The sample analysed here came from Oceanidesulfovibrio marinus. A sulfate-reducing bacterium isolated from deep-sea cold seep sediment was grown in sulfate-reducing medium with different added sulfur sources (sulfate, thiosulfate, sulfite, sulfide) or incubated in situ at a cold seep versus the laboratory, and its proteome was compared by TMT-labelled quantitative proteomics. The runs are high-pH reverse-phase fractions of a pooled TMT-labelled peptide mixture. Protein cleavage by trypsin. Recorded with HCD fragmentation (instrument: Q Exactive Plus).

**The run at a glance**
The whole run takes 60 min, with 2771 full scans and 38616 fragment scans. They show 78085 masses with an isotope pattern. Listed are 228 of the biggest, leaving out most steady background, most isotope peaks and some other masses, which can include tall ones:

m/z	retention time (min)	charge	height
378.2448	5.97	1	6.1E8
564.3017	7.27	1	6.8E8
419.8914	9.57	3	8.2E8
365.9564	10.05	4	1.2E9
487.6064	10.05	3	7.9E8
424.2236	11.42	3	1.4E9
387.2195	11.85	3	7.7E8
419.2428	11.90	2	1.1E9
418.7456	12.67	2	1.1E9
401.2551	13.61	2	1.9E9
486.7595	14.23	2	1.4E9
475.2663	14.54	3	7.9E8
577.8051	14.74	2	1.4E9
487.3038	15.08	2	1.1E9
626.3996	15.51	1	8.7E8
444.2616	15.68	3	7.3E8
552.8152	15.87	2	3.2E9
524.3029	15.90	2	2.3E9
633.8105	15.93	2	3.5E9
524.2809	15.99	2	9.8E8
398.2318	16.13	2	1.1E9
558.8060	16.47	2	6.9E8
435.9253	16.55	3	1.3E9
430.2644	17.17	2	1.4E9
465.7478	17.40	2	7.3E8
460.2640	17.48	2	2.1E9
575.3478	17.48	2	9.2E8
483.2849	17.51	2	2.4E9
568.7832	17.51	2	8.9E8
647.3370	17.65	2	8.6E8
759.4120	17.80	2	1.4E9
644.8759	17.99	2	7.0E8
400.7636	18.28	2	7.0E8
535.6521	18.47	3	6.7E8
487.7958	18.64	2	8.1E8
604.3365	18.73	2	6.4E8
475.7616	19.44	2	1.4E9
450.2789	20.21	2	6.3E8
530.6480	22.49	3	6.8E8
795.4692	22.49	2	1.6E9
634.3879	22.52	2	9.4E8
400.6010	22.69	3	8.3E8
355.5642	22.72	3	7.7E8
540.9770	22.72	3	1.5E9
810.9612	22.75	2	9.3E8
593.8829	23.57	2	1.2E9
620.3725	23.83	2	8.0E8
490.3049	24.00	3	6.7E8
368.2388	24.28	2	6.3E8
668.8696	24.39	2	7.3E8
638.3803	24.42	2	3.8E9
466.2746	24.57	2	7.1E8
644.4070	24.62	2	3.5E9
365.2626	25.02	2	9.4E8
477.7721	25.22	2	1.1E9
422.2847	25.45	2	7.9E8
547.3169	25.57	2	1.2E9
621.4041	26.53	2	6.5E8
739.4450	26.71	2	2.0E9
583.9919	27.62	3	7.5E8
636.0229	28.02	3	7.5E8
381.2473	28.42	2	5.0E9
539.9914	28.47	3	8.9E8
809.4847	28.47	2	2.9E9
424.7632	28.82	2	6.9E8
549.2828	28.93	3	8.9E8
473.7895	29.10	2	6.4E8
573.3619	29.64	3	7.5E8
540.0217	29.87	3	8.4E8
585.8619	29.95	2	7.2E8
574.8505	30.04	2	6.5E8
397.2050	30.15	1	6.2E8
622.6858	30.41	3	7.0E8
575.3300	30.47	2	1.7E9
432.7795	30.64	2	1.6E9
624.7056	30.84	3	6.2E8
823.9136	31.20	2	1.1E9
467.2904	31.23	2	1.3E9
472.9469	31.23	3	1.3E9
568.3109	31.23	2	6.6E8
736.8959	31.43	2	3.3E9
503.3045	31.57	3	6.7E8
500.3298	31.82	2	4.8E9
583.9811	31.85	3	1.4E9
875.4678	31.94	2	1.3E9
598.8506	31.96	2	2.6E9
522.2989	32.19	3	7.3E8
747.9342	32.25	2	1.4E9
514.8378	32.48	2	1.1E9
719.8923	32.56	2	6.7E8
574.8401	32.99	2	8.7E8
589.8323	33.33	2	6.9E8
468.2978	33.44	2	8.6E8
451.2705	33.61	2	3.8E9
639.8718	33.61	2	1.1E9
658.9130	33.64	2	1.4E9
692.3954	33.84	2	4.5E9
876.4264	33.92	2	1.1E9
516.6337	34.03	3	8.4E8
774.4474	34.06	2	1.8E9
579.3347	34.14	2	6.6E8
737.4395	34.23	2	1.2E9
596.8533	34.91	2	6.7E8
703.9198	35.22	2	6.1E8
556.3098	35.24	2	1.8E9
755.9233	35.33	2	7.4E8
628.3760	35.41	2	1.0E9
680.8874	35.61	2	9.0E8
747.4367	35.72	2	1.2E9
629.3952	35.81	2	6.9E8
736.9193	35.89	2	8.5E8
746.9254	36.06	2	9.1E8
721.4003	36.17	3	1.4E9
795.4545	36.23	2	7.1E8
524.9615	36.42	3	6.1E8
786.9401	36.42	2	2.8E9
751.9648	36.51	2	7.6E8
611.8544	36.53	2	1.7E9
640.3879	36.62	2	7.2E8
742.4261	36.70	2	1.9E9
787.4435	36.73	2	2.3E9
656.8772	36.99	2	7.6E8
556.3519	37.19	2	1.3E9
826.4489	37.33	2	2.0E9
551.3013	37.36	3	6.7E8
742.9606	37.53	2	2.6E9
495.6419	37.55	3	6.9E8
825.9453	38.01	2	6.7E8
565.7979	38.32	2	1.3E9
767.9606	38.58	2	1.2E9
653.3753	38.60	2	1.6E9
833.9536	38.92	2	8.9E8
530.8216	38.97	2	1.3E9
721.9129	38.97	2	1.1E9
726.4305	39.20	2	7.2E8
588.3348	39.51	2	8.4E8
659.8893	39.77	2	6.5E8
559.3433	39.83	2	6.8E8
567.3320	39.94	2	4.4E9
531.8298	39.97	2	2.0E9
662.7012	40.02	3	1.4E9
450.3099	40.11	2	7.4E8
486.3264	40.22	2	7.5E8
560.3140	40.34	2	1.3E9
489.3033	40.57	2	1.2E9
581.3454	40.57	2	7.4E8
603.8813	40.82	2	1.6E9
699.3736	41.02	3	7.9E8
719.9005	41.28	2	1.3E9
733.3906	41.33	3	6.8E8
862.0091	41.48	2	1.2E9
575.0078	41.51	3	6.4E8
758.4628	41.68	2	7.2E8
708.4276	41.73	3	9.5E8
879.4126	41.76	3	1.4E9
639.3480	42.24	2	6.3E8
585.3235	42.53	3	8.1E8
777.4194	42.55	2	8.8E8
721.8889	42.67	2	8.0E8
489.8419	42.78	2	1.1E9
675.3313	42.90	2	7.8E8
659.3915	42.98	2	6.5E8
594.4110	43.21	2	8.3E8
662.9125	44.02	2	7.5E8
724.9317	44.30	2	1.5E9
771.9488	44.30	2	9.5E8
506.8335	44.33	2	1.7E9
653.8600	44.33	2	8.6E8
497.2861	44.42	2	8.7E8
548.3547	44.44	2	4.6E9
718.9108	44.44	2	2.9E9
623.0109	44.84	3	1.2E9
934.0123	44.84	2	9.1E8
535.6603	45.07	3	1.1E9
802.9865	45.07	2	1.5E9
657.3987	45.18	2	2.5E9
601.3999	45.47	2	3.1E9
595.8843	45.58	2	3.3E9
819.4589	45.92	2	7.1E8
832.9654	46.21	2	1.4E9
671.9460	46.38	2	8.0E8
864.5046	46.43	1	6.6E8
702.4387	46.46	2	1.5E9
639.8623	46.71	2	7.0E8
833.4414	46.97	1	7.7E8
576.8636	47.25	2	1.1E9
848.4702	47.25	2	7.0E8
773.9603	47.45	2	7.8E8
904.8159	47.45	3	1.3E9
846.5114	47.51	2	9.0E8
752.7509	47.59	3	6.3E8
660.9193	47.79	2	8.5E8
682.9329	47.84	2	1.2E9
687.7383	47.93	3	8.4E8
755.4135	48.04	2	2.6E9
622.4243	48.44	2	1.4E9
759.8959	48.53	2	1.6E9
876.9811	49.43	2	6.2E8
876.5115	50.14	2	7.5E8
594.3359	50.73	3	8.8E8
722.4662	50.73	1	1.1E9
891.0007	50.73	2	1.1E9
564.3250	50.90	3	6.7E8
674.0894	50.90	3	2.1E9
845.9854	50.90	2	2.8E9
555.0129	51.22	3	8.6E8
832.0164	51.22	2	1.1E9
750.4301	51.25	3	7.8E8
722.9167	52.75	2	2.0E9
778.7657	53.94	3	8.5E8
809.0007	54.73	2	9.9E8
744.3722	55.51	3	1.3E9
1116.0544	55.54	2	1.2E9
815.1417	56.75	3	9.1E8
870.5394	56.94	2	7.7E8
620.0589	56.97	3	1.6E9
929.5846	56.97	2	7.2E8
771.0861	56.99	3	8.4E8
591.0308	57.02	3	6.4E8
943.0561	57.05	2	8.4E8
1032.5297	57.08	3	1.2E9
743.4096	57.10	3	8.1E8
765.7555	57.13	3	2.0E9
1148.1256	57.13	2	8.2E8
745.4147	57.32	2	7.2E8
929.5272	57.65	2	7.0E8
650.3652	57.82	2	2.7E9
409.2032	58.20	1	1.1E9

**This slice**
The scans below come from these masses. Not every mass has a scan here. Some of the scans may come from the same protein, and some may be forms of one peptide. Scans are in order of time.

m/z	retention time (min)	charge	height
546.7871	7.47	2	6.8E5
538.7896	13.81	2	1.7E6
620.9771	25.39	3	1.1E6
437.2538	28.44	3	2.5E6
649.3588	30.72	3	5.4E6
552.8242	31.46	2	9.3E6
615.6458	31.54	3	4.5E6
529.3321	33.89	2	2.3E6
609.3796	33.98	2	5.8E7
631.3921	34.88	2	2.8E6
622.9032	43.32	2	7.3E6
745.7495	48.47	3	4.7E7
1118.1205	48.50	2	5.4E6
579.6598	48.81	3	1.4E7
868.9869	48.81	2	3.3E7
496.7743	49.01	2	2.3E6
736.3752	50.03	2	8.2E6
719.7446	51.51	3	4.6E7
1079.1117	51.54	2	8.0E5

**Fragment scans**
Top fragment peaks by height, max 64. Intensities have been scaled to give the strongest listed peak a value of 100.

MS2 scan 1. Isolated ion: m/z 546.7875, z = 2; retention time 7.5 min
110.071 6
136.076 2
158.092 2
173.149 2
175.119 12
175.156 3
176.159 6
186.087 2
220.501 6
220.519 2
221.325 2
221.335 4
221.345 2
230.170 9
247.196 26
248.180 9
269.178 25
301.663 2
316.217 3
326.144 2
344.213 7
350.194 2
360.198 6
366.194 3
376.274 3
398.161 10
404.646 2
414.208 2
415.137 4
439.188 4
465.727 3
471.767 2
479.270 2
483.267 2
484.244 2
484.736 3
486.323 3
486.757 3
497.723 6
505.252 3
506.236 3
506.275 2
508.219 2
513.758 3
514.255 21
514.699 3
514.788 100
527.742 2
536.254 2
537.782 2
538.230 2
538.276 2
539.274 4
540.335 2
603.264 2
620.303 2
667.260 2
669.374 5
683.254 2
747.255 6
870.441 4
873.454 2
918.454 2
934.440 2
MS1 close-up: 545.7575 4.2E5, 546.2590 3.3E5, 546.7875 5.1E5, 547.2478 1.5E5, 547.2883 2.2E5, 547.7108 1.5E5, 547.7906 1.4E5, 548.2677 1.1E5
Best match: (+229.16)-NM(+15.99)IEGQR
Estimated confidence: 90%
Lower-ranked matches: none close
What each peak is: 175.119: y1; 360.198: y3; 301.663: y5^2; 344.213: b1; 918.454: b6; 158.092: y1-NH3; 540.335: b3-CH4SO; 669.374: b4-CH4SO; 316.217: a1; 514.788: p-CH4SO^2; 537.782: p-H2O^2; 538.276: p-NH3^2; 230.170: whole tag

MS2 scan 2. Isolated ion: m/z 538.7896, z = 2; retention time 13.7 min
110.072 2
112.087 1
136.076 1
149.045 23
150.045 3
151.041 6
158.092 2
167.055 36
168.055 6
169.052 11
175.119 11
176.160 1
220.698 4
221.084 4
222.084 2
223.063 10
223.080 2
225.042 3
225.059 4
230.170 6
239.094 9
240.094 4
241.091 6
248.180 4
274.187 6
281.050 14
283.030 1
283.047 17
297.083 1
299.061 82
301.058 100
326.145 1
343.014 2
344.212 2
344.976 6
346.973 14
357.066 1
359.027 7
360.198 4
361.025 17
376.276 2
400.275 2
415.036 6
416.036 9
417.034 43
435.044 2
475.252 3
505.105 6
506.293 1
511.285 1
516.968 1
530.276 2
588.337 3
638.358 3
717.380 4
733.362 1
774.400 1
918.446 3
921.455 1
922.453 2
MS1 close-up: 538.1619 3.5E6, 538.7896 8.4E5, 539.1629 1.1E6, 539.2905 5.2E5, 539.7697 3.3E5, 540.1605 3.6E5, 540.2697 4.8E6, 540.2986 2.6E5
Relative to scan 1, this peptide measures about 16.00 Da lighter. Recurring here: scan 1's b1, y1 and y3.
Best match: (+229.16)-NMIEGQR
Estimated confidence: 90%
Lower-ranked matches: none close
What each peak is: 175.119: y1; 360.198: y3; 733.362: y6; 344.212: b1; 475.252: b2; 588.337: b3; 717.380: b4; 774.400: b5; 158.092: y1-NH3; 530.276: p-NH3^2; 112.087: imm(R-NH3); 230.170: whole tag

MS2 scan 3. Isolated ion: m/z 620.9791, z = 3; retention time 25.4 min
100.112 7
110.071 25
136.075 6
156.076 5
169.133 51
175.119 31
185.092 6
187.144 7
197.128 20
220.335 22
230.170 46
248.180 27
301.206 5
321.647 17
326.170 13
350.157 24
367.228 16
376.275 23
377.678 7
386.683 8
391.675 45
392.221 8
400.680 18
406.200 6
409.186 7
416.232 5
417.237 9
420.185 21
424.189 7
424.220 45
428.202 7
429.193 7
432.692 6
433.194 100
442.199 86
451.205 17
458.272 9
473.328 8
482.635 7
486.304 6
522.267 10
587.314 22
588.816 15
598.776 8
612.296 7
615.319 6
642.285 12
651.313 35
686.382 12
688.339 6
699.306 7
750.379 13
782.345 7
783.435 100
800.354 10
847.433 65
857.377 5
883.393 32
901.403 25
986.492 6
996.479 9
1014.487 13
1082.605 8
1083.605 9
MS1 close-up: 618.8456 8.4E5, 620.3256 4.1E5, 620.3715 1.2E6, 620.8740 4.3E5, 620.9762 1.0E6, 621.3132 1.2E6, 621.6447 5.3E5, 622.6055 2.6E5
Best match: (+229.16)-HC(+57.02)DGTTIPVEISM(+15.99)R
Estimated confidence: 99%
Lower-ranked matches: none close
What each peak is: 175.119: y1; 409.186: y3; 522.267: y4; 651.313: y5; 750.379: y6; 847.433: y7; 424.220: y7^2; 367.228: b1; 642.285: b3; 321.647: b3^2; 699.306: b4; 350.157: b4^2; 800.354: b5; 400.680: b5^2; 901.403: b6; 451.205: b6^2; 1014.487: b7; 458.272: y4-CH4SO; 587.314: y5-CH4SO; 686.382: y6-CH4SO; 783.435: y7-CH4SO; 392.221: y7-CH4SO^2; 782.345: b5-H2O; 391.675: b5-H2O^2; 883.393: b6-H2O; 442.199: b6-H2O^2; 996.479: b7-H2O; 986.492: a7; 169.133: PV-CO internal; 197.128: PV internal; 326.170: PVE internal; 110.071: imm(H); 230.170: whole tag

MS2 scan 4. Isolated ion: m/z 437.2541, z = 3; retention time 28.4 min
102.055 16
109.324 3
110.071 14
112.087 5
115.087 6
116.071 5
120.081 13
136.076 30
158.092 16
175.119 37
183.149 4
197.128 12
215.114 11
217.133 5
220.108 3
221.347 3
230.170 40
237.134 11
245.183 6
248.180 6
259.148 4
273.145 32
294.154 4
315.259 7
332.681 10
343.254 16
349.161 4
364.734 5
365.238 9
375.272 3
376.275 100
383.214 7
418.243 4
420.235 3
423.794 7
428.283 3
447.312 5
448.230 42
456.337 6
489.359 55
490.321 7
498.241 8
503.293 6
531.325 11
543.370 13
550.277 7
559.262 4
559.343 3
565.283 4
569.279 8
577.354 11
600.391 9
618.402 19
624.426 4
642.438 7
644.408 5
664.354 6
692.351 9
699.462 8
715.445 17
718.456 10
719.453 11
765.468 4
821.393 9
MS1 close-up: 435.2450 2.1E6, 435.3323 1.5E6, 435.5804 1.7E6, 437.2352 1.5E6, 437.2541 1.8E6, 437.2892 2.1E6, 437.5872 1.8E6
Best match: VHGPGPFELK(+229.16)
Estimated confidence: 99%
Lower-ranked matches: none close
What each peak is: 376.275: y1; 489.359: y2; 245.183: y2^2; 618.402: y3; 765.468: y4; 237.134: b2; 294.154: b3; 448.230: b5; 273.145: b6^2; 692.351: b7; 821.393: b8; 600.391: y3-H2O; 420.235: a5; 664.354: a7; 349.161: HGPG internal; 102.055: imm(E); 110.071: imm(H); 120.081: imm(F); 230.170: whole tag

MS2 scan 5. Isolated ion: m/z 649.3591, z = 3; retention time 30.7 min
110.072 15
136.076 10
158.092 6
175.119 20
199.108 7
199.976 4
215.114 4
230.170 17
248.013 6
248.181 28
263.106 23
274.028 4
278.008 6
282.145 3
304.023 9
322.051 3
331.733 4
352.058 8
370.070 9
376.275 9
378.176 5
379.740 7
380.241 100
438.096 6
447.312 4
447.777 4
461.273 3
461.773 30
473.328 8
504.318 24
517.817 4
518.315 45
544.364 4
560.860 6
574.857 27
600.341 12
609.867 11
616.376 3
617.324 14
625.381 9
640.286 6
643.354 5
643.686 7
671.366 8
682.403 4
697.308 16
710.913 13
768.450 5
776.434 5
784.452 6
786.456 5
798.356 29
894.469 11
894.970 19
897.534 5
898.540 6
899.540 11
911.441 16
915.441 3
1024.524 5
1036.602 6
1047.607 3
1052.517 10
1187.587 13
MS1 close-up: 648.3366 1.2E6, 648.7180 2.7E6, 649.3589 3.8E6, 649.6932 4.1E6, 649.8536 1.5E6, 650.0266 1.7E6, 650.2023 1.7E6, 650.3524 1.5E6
Best match: (+229.16)-K(+229.16)GDYIITGGGMYGR
Estimated confidence: 99%
Lower-ranked matches: none close
What each peak is: 175.119: y1; 640.286: y6; 697.308: y7; 798.356: y8; 911.441: y9; 1024.524: y10; 1187.587: y11; 380.241: b3^2; 461.773: b4^2; 518.315: b5^2; 574.857: b6^2; 625.381: b7^2; 682.403: b9^2; 710.913: b10^2; 776.434: b11^2; 158.092: y1-NH3; 215.114: y2-NH3; 378.176: y3-NH3; 616.376: b7-H2O^2; 643.354: p-H2O^3; 643.686: p-NH3^3; 136.076: imm(Y); 230.170: whole tag

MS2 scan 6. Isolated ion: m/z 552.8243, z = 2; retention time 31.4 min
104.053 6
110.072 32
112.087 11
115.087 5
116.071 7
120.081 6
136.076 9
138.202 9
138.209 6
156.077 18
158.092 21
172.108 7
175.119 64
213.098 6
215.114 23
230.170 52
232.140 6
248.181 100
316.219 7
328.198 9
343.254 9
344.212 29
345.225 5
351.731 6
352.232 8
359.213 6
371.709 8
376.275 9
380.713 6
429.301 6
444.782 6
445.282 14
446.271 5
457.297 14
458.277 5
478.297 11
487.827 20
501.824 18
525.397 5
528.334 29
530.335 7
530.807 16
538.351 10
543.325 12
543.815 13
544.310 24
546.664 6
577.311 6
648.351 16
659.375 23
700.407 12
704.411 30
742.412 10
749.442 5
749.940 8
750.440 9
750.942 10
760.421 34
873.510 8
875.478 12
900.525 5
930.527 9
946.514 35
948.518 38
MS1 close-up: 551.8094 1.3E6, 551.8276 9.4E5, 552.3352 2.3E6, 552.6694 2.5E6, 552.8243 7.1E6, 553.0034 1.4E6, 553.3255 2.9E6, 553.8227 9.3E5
Best match: (+229.16)-NLAMTLGR
Estimated confidence: 99%
Lower-ranked matches: none close
What each peak is: 175.119: y1; 232.140: y2; 345.225: y3; 446.271: y4; 577.311: y5; 648.351: y6; 344.212: b1; 457.297: b2; 528.334: b3; 659.375: b4; 760.421: b5; 873.510: b6; 930.527: b7; 158.092: y1-NH3; 215.114: y2-NH3; 328.198: y3-NH3; 742.412: b5-H2O; 316.219: a1; 429.301: a2; 543.815: p-H2O^2; 544.310: p-NH3^2; 104.053: imm(M); 112.087: imm(R-NH3); 230.170: whole tag

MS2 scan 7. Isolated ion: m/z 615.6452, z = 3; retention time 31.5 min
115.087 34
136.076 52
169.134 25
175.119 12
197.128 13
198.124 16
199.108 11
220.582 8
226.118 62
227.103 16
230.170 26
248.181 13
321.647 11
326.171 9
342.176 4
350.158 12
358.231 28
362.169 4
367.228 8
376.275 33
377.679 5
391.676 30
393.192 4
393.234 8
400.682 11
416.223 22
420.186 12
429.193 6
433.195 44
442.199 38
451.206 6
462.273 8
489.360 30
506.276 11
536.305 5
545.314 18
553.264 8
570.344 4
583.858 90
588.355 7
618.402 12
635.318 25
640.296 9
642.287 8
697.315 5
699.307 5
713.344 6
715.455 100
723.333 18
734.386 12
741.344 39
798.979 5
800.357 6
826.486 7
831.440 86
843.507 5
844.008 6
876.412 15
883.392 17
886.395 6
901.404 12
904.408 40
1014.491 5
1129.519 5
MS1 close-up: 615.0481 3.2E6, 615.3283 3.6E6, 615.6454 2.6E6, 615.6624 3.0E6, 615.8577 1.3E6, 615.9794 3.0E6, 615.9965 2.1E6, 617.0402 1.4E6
Relative to scan 3, the neutral mass is about 16.00 Da lighter. Shared peaks include scan 3's b4, b4^2, b5, b5^2, b6, b6^2, b7 and y1. Moved by the same mass: scan 3's y3 to 393.192, y4 to 506.276, y5 to 635.318, y6 to 734.386, y7 to 831.440.
Best match: (+229.16)-HC(+57.02)DGTTIPVEISMR
Estimated confidence: 99%
Lower-ranked matches: none close
What each peak is: 175.119: y1; 393.192: y3; 506.276: y4; 635.318: y5; 734.386: y6; 831.440: y7; 416.223: y7^2; 367.228: b1; 642.287: b3; 321.647: b3^2; 699.307: b4; 350.158: b4^2; 800.357: b5; 400.682: b5^2; 901.404: b6; 451.206: b6^2; 1014.491: b7; 391.676: b5-H2O^2; 883.392: b6-H2O; 442.199: b6-H2O^2; 326.171: PVE internal; 230.170: whole tag
Probable second peptide in the scan: (+229.16)-YC(+57.02)STYPQPELK(+229.16) [z=3] - 376.275: y1; 489.360: y2; 553.264: b2; 618.402: y3; 640.296: b3; 715.455: y4; 741.344: b4; 904.408: b5; 1129.519: b7

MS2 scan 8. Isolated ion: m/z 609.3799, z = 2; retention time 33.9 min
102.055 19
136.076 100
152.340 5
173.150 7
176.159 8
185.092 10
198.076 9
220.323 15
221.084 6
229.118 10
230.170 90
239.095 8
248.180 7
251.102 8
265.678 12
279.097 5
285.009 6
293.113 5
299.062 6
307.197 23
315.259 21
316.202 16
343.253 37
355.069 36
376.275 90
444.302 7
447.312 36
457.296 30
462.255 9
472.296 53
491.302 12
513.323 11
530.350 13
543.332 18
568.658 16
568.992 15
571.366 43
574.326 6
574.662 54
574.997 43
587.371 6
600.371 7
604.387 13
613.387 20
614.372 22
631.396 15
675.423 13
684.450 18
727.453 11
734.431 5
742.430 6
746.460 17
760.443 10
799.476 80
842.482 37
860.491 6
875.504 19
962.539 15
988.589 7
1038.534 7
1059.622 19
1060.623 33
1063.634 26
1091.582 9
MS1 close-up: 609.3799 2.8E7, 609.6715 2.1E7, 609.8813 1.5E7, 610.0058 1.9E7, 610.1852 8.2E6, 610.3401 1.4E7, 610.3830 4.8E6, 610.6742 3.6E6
Best match: (+229.16)-LEAALDK(+229.16)
Estimated confidence: 99%
Lower-ranked matches: none close
What each peak is: 376.275: y1; 491.302: y2; 604.387: y3; 675.423: y4; 746.460: y5; 875.504: y6; 343.253: b1; 472.296: b2; 543.332: b3; 614.372: b4; 727.453: b5; 842.482: b6; 315.259: a1; 444.302: a2; 600.371: p-H2O^2; 102.055: imm(E); 230.170: whole tag

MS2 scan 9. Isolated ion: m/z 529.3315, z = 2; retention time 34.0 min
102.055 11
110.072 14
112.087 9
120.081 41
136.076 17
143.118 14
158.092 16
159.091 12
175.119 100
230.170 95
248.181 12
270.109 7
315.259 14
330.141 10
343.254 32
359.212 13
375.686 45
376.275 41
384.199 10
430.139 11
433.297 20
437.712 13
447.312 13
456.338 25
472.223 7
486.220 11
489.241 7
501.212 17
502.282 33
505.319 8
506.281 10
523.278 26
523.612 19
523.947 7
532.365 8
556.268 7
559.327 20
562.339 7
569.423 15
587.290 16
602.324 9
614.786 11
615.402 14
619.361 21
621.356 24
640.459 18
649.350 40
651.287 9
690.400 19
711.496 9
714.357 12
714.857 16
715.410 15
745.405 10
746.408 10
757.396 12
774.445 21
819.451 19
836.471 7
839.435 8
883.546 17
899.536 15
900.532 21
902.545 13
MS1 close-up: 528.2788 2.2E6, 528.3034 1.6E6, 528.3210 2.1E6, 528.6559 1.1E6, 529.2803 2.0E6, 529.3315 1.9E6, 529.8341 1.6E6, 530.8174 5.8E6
Best match: (+229.16)-LLIAAGDR
Estimated confidence: 90%
Lower-ranked matches: none close
What each peak is: 175.119: y1; 489.241: y5; 602.324: y6; 715.410: y7; 343.254: b1; 456.338: b2; 569.423: b3; 640.459: b4; 711.496: b5; 883.546: b7; 158.092: y1-NH3; 330.141: y3-NH3; 315.259: a1; 112.087: imm(R-NH3); 230.170: whole tag

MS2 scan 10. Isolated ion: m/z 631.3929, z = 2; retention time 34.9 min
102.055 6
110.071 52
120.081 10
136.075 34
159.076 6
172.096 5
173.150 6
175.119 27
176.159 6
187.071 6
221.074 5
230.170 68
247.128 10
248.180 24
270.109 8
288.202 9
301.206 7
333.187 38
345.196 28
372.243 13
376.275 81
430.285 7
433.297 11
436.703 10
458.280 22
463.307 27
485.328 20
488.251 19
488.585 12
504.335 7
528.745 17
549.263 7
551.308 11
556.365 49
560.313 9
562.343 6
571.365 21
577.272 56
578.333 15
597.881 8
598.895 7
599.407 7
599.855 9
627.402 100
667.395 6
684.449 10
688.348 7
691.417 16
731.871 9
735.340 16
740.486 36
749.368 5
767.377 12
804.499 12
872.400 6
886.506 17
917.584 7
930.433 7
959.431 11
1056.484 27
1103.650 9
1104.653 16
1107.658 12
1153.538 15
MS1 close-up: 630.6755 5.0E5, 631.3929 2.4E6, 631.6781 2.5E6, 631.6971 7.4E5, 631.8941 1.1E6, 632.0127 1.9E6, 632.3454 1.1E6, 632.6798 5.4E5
Best match: (+229.16)-DIILSDK(+229.16)
Estimated confidence: 99%
Lower-ranked matches: none close
What each peak is: 376.275: y1; 578.333: y3; 691.417: y4; 804.499: y5; 917.584: y6; 345.196: b1; 458.280: b2; 571.365: b3; 684.449: b4; 886.506: b6; 430.285: a2; 230.170: whole tag
Probable second peptide in the scan: (+229.16)-AAIAALPPSHWTDGTR [z=3] - 175.119: y1; 333.187: y3; 372.243: b2; 485.328: b3; 549.263: y5; 556.365: b4; 627.402: b5; 735.340: y6; 740.486: b6; 872.400: y7; 959.431: y8; 1056.484: y9; 1153.538: y10

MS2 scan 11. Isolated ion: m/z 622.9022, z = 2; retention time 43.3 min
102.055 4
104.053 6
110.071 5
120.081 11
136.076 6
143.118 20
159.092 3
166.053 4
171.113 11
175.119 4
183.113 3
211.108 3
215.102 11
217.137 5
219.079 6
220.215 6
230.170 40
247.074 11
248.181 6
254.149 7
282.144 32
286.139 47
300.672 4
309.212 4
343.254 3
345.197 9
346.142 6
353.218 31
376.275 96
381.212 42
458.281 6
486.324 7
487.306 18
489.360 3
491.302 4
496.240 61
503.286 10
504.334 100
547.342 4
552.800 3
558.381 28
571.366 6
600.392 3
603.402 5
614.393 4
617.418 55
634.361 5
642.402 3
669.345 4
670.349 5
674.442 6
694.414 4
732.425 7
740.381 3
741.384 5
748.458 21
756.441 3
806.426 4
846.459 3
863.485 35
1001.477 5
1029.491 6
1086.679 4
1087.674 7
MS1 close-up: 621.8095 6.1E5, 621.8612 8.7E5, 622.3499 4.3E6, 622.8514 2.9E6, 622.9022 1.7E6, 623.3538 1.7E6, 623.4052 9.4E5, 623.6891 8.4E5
Best match: (+229.16)-N(+0.98)LLANLK(+229.16)
Estimated confidence: 95%
Lower-ranked matches: none close
What each peak is: 376.275: y1; 489.360: y2; 603.402: y3; 674.442: y4; 345.197: b1; 458.281: b2; 571.366: b3; 642.402: b4; 756.441: b5; 614.393: p-NH3^2; 230.170: whole tag

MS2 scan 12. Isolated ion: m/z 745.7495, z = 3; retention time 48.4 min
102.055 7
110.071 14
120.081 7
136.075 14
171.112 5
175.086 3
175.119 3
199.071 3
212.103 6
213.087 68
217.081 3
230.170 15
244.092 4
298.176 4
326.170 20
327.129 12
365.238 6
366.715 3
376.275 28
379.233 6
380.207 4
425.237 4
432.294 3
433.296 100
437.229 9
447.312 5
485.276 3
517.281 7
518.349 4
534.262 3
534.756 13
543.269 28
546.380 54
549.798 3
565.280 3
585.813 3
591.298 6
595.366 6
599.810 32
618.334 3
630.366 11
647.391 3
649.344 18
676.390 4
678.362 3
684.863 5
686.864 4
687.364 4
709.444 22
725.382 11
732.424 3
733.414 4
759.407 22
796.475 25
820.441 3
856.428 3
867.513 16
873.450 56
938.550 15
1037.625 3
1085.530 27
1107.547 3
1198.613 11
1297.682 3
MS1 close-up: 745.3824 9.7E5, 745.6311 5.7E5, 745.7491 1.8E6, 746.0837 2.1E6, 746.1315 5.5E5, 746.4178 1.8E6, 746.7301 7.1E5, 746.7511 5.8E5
Best match: (+229.16)-SAELENPDLVAASYLGK(+229.16)
Estimated confidence: 99%
Lower-ranked matches: none close
What each peak is: 376.275: y1; 433.296: y2; 546.380: y3; 709.444: y4; 796.475: y5; 867.513: y6; 938.550: y7; 1037.625: y8; 517.281: b3; 630.366: b4; 759.407: b5; 873.450: b6; 1085.530: b8; 1198.613: b9; 1297.682: b10; 856.428: b6-NH3; 171.112: VA internal; 212.103: NP internal; 213.087: PD internal; 244.092: EN internal; 326.170: PDL internal; 327.129: NPD internal; 425.237: PDLV internal; 102.055: imm(E); 136.075: imm(Y); 230.170: whole tag

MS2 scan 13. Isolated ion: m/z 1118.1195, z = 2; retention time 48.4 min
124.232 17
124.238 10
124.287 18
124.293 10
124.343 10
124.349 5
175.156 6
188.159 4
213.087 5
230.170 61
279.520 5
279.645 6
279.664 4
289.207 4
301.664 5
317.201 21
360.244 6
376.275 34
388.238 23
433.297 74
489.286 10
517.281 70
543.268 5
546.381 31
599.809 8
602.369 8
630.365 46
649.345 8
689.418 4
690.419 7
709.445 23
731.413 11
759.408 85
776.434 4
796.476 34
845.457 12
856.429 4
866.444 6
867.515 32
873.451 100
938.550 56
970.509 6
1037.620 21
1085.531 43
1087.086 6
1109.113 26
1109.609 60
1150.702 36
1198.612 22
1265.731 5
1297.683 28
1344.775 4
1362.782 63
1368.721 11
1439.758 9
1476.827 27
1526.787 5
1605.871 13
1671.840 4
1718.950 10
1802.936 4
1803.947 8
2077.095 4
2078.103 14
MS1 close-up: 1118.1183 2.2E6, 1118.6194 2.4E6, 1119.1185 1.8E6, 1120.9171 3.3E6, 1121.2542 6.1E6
Same neutral mass as scan 12, at another charge and at about the same time. The peaks in common include scan 12's y1, y2, y3, y4, y5, y6, y7 and y8.
Best match: (+229.16)-SAELENPDLVAASYLGK(+229.16)
Estimated confidence: 99%
Lower-ranked matches: none close
What each peak is: 376.275: y1; 433.297: y2; 546.381: y3; 709.445: y4; 796.476: y5; 867.515: y6; 938.550: y7; 1037.620: y8; 1150.702: y9; 1265.731: y10; 1362.782: y11; 1476.827: y12; 1605.871: y13; 1718.950: y14; 317.201: b1; 388.238: b2; 517.281: b3; 630.365: b4; 759.408: b5; 873.451: b6; 970.509: b7; 1085.531: b8; 1198.612: b9; 1297.683: b10; 1368.721: b11; 1439.758: b12; 1526.787: b13; 1802.936: b15; 1344.775: y11-H2O; 856.429: b6-NH3; 1671.840: b14-H2O; 289.207: a1; 360.244: a2; 489.286: a3; 602.369: a4; 731.413: a5; 845.457: a6; 1109.113: p-H2O^2; 1109.609: p-NH3^2; 213.087: PD internal; 230.170: whole tag; 1803.947: b15 iso1

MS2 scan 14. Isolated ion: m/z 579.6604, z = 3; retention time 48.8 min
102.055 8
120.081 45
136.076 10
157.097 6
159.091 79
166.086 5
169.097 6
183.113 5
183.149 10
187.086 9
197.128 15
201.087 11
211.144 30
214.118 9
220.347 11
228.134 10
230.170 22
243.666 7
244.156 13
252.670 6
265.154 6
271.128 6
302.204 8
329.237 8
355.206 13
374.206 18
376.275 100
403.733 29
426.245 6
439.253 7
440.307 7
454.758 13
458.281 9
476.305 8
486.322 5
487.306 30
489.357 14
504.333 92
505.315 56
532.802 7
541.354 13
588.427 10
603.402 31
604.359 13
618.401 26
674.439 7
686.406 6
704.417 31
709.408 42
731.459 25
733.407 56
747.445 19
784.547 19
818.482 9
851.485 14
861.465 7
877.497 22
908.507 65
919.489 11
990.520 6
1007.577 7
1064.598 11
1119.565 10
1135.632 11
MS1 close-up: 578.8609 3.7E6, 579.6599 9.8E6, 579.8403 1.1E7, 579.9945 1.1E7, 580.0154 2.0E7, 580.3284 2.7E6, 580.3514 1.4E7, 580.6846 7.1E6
Best match: (+229.16)-VFQEWAEIEK(+229.16)
Estimated confidence: 99%
Lower-ranked matches: none close
What each peak is: 376.275: y1; 505.315: y2; 618.401: y3; 747.445: y4; 818.482: y5; 329.237: b1; 476.305: b2; 604.359: b3; 733.407: b4; 919.489: b5; 990.520: b6; 1119.565: b7; 487.306: y2-H2O; 244.156: y2-H2O^2; 102.055: imm(E); 120.081: imm(F); 159.091: imm(W); 230.170: whole tag

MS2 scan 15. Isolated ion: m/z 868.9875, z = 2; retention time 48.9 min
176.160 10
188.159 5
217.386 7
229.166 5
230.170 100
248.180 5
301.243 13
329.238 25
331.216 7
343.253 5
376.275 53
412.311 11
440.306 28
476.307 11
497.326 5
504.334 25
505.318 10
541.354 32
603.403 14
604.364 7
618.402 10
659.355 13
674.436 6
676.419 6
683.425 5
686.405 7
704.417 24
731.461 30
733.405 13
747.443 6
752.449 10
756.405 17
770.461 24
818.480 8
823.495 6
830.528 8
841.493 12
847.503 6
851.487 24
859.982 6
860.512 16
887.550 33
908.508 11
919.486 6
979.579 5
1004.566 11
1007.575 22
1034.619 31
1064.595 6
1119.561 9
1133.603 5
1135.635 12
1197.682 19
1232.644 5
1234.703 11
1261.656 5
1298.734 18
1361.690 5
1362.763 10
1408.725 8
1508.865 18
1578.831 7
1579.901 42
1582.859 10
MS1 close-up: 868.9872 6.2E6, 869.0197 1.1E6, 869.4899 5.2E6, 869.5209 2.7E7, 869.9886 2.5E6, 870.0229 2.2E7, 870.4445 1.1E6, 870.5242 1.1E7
The same neutral mass as scan 14, in a different charge state and at about the same time. Recurring here: scan 14's b4, b5, b7, y1, y2, y3, y4 and y5.
Best match: (+229.16)-VFQEWAEIEK(+229.16)
Estimated confidence: 99%
Lower-ranked matches: none close
What each peak is: 376.275: y1; 505.318: y2; 618.402: y3; 747.443: y4; 818.480: y5; 1004.566: y6; 1133.603: y7; 1261.656: y8; 1408.725: y9; 329.238: b1; 476.307: b2; 604.364: b3; 733.405: b4; 919.486: b5; 1119.561: b7; 1232.644: b8; 1361.690: b9; 301.243: a1; 859.982: p-H2O^2; 230.170: whole tag

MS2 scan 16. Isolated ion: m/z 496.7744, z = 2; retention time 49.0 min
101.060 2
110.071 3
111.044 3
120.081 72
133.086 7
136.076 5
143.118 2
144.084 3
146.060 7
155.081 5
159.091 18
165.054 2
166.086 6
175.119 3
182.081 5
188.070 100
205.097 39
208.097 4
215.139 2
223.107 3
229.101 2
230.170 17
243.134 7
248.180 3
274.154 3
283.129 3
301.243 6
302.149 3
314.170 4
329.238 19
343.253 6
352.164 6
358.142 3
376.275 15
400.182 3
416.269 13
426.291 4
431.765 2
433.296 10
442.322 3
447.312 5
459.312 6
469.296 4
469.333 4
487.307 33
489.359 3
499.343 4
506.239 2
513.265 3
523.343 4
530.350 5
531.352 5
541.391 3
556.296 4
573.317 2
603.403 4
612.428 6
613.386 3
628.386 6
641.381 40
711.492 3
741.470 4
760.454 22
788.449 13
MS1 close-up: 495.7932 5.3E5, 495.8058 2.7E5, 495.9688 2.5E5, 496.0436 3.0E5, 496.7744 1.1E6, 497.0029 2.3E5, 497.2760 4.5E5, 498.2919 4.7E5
Best match: (+229.16)-VSAPGFW
Estimated confidence: 90%
Lower-ranked matches: none close
What each peak is: 205.097: y1; 352.164: y2; 506.239: y4; 329.238: b1; 416.269: b2; 487.307: b3; 641.381: b5; 788.449: b6; 469.296: b3-H2O; 301.243: a1; 459.312: a3; 613.386: a5; 760.454: a6; 155.081: PG internal; 302.149: PGF internal; 120.081: imm(F); 159.091: imm(W); 230.170: whole tag

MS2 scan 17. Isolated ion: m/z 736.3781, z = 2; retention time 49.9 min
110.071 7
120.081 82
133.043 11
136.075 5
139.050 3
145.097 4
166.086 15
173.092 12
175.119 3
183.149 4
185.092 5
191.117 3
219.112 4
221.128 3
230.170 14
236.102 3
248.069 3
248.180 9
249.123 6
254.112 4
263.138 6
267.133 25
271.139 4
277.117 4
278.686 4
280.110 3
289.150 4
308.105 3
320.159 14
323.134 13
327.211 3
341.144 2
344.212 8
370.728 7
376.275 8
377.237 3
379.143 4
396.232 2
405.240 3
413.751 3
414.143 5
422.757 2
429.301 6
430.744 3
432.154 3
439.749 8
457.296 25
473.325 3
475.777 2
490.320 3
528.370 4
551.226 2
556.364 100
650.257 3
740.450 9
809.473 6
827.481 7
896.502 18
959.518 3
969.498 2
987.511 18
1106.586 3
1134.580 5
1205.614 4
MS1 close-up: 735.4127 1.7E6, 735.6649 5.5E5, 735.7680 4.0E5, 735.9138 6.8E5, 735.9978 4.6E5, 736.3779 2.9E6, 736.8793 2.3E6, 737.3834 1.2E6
Best match: (+229.16)-NIVPSSC(+57.02)FATF
Estimated confidence: 99%
Lower-ranked matches: none close
What each peak is: 166.086: y1; 267.133: y2; 344.212: b1; 457.296: b2; 556.364: b3; 740.450: b5; 827.481: b6; 987.511: b7; 1134.580: b8; 1205.614: b9; 249.123: y2-H2O; 320.159: y3-H2O; 809.473: b6-H2O; 969.498: b7-H2O; 429.301: a2; 528.370: a3; 959.518: a7; 1106.586: a8; 145.097: AT-CO internal; 173.092: AT internal; 185.092: PS internal; 191.117: FA-CO internal; 219.112: FA internal; 248.069: SC(+57.02) internal; 280.110: C(+57.02)F-CO internal; 308.105: C(+57.02)F internal; 379.143: C(+57.02)FA internal; 432.154: PSSC(+57.02) internal; 650.257: PSSC(+57.02)FA internal; 120.081: imm(F); 133.043: imm(C(cam)); 230.170: whole tag

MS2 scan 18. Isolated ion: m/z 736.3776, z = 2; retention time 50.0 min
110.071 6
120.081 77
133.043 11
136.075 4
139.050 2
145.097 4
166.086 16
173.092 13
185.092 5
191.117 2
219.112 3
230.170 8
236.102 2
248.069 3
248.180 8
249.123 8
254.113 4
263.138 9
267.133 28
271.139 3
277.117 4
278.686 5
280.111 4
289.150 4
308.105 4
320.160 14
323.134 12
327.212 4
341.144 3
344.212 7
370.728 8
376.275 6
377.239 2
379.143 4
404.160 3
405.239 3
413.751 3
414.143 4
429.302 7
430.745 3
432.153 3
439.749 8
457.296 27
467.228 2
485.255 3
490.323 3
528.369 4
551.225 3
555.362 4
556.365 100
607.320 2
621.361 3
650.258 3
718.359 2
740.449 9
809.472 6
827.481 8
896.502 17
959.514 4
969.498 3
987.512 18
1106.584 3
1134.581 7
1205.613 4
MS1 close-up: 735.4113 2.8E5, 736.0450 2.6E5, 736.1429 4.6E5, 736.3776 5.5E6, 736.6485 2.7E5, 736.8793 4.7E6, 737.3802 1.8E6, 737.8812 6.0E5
The same precursor as scan 17 and at about the same time. The peaks in common include scan 17's b3, b5, b6, b7, b8, b9, y1 and y2.
Best match: (+229.16)-NIVPSSC(+57.02)FATF
Estimated confidence: 99%
Lower-ranked matches: none close
What each peak is: 166.086: y1; 267.133: y2; 344.212: b1; 457.296: b2; 556.365: b3; 740.449: b5; 827.481: b6; 987.512: b7; 1134.581: b8; 1205.613: b9; 249.123: y2-H2O; 320.160: y3-H2O; 467.228: y4-H2O; 809.472: b6-H2O; 969.498: b7-H2O; 429.302: a2; 528.369: a3; 959.514: a7; 1106.584: a8; 145.097: AT-CO internal; 173.092: AT internal; 185.092: PS internal; 191.117: FA-CO internal; 219.112: FA internal; 248.069: SC(+57.02) internal; 280.111: C(+57.02)F-CO internal; 308.105: C(+57.02)F internal; 379.143: C(+57.02)FA internal; 432.153: PSSC(+57.02) internal; 650.258: PSSC(+57.02)FA internal; 120.081: imm(F); 133.043: imm(C(cam)); 230.170: whole tag

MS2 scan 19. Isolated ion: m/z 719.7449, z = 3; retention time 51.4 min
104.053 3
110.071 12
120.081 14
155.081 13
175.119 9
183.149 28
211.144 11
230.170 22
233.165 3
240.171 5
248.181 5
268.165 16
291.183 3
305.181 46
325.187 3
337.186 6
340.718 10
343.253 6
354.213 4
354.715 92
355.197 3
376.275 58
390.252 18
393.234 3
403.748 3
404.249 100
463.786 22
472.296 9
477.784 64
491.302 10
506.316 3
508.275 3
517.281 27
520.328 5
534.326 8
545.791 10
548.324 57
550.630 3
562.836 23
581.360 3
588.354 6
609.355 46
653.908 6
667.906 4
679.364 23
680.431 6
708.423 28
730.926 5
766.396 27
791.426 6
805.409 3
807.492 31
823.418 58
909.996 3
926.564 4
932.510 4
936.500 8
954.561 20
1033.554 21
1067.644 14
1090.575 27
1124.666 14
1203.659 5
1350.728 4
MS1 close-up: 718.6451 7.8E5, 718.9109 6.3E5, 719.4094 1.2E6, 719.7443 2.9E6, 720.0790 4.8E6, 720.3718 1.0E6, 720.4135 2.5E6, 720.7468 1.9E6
Best match: (+229.16)-LEHVVFLGPLGSMGDK(+229.16)
Estimated confidence: 99%
Lower-ranked matches: none close
What each peak is: 376.275: y1; 491.302: y2; 548.324: y3; 679.364: y4; 766.396: y5; 823.418: y6; 936.500: y7; 1033.554: y8; 517.281: y8^2; 1090.575: y9; 545.791: y9^2; 1203.659: y10; 1350.728: y11; 343.253: b1; 472.296: b2; 609.355: b3; 305.181: b3^2; 708.423: b4; 354.715: b4^2; 807.492: b5; 404.249: b5^2; 954.561: b6; 477.784: b6^2; 1067.644: b7; 534.326: b7^2; 1124.666: b8; 562.836: b8^2; 667.906: b10^2; 805.409: y6-H2O; 508.275: y8-H2O^2; 730.926: b12-H2O^2; 581.360: a3; 680.431: a4; 926.564: a6; 155.081: GP internal; 183.149: PL-CO internal; 211.144: PL internal; 268.165: LGP internal; 325.187: GPLG internal; 355.197: PLGS internal; 104.053: imm(M); 110.071: imm(H); 120.081: imm(F); 230.170: whole tag

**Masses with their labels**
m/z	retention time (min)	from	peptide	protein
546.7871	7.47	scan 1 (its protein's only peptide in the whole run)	(+229.16)-NM(+15.99)IEGQR	DUF4124 domain-containing protein (A0ABX6NEV7) (rests on one peptide)
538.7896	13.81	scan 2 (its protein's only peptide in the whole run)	(+229.16)-NMIEGQR	DUF4124 domain-containing protein (A0ABX6NEV7) (rests on one peptide)
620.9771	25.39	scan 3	(+229.16)-HC(+57.02)DGTTIPVEISM(+15.99)R	histidine kinase (A0A6P1ZMP9)
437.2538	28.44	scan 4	VHGPGPFELK(+229.16)	glyS
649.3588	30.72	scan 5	(+229.16)-K(+229.16)GDYIITGGGMYGR	yajC
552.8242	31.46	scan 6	(+229.16)-NLAMTLGR	glyS
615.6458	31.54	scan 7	(+229.16)-HC(+57.02)DGTTIPVEISMR	histidine kinase (A0A6P1ZMP9)
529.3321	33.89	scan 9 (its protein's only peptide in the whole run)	(+229.16)-LLIAAGDR	DUF2142 domain-containing protein (A0A6P1ZKP5) (rests on one peptide)
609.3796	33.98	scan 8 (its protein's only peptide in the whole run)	(+229.16)-LEAALDK(+229.16)	Nickel transport protein (A0ABX6NBT1) (rests on one peptide)
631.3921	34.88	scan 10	(+229.16)-DIILSDK(+229.16)	histidine kinase (A0A6P1ZMP9)
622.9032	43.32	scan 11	(+229.16)-N(+0.98)LLANLK(+229.16)	yajC
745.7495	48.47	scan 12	(+229.16)-SAELENPDLVAASYLGK(+229.16)	DUF4198 domain-containing protein (A0ABX6NCW3)
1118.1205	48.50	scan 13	(+229.16)-SAELENPDLVAASYLGK(+229.16)	DUF4198 domain-containing protein (A0ABX6NCW3)
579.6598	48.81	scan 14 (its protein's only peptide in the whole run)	(+229.16)-VFQEWAEIEK(+229.16)	Nucleoside deaminase (A0ABX6NNU7) (rests on one peptide)
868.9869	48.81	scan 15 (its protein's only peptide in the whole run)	(+229.16)-VFQEWAEIEK(+229.16)	Nucleoside deaminase (A0ABX6NNU7) (rests on one peptide)
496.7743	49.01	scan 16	(+229.16)-VSAPGFW	DUF4198 domain-containing protein (A0ABX6NCW3)
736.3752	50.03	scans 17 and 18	(+229.16)-NIVPSSC(+57.02)FATF	histidine kinase (A0A6P1ZMP9)
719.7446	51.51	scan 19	(+229.16)-LEHVVFLGPLGSMGDK(+229.16)	glyS
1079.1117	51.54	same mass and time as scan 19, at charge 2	(+229.16)-LEHVVFLGPLGSMGDK(+229.16)	glyS

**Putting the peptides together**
- Scans 3, 7, 10, 17 and 18: 3 peptides of histidine kinase (DQK91_01420, A0A6P1ZMP9). These scans cover residues 12-22, 221-227 and 405-418 of its 819 residues.
- Scans 4, 6 and 19: 3 peptides of Glycine--tRNA ligase beta subunit (glyS, A0A6M4X901). These scans cover residues 188-197, 346-361 and 616-623 of its 693 residues.
- Scans 5 and 11: 2 peptides of Sec translocon accessory complex subunit YajC (yajC, A0A6P1ZHS1). These scans cover residues 55-75 of its 122 residues.
- Scans 12, 13 and 16: 2 peptides of DUF4198 domain-containing protein (E8L03_04245, A0ABX6NCW3). These scans cover residues 56-72 and 220-226 of its 257 residues.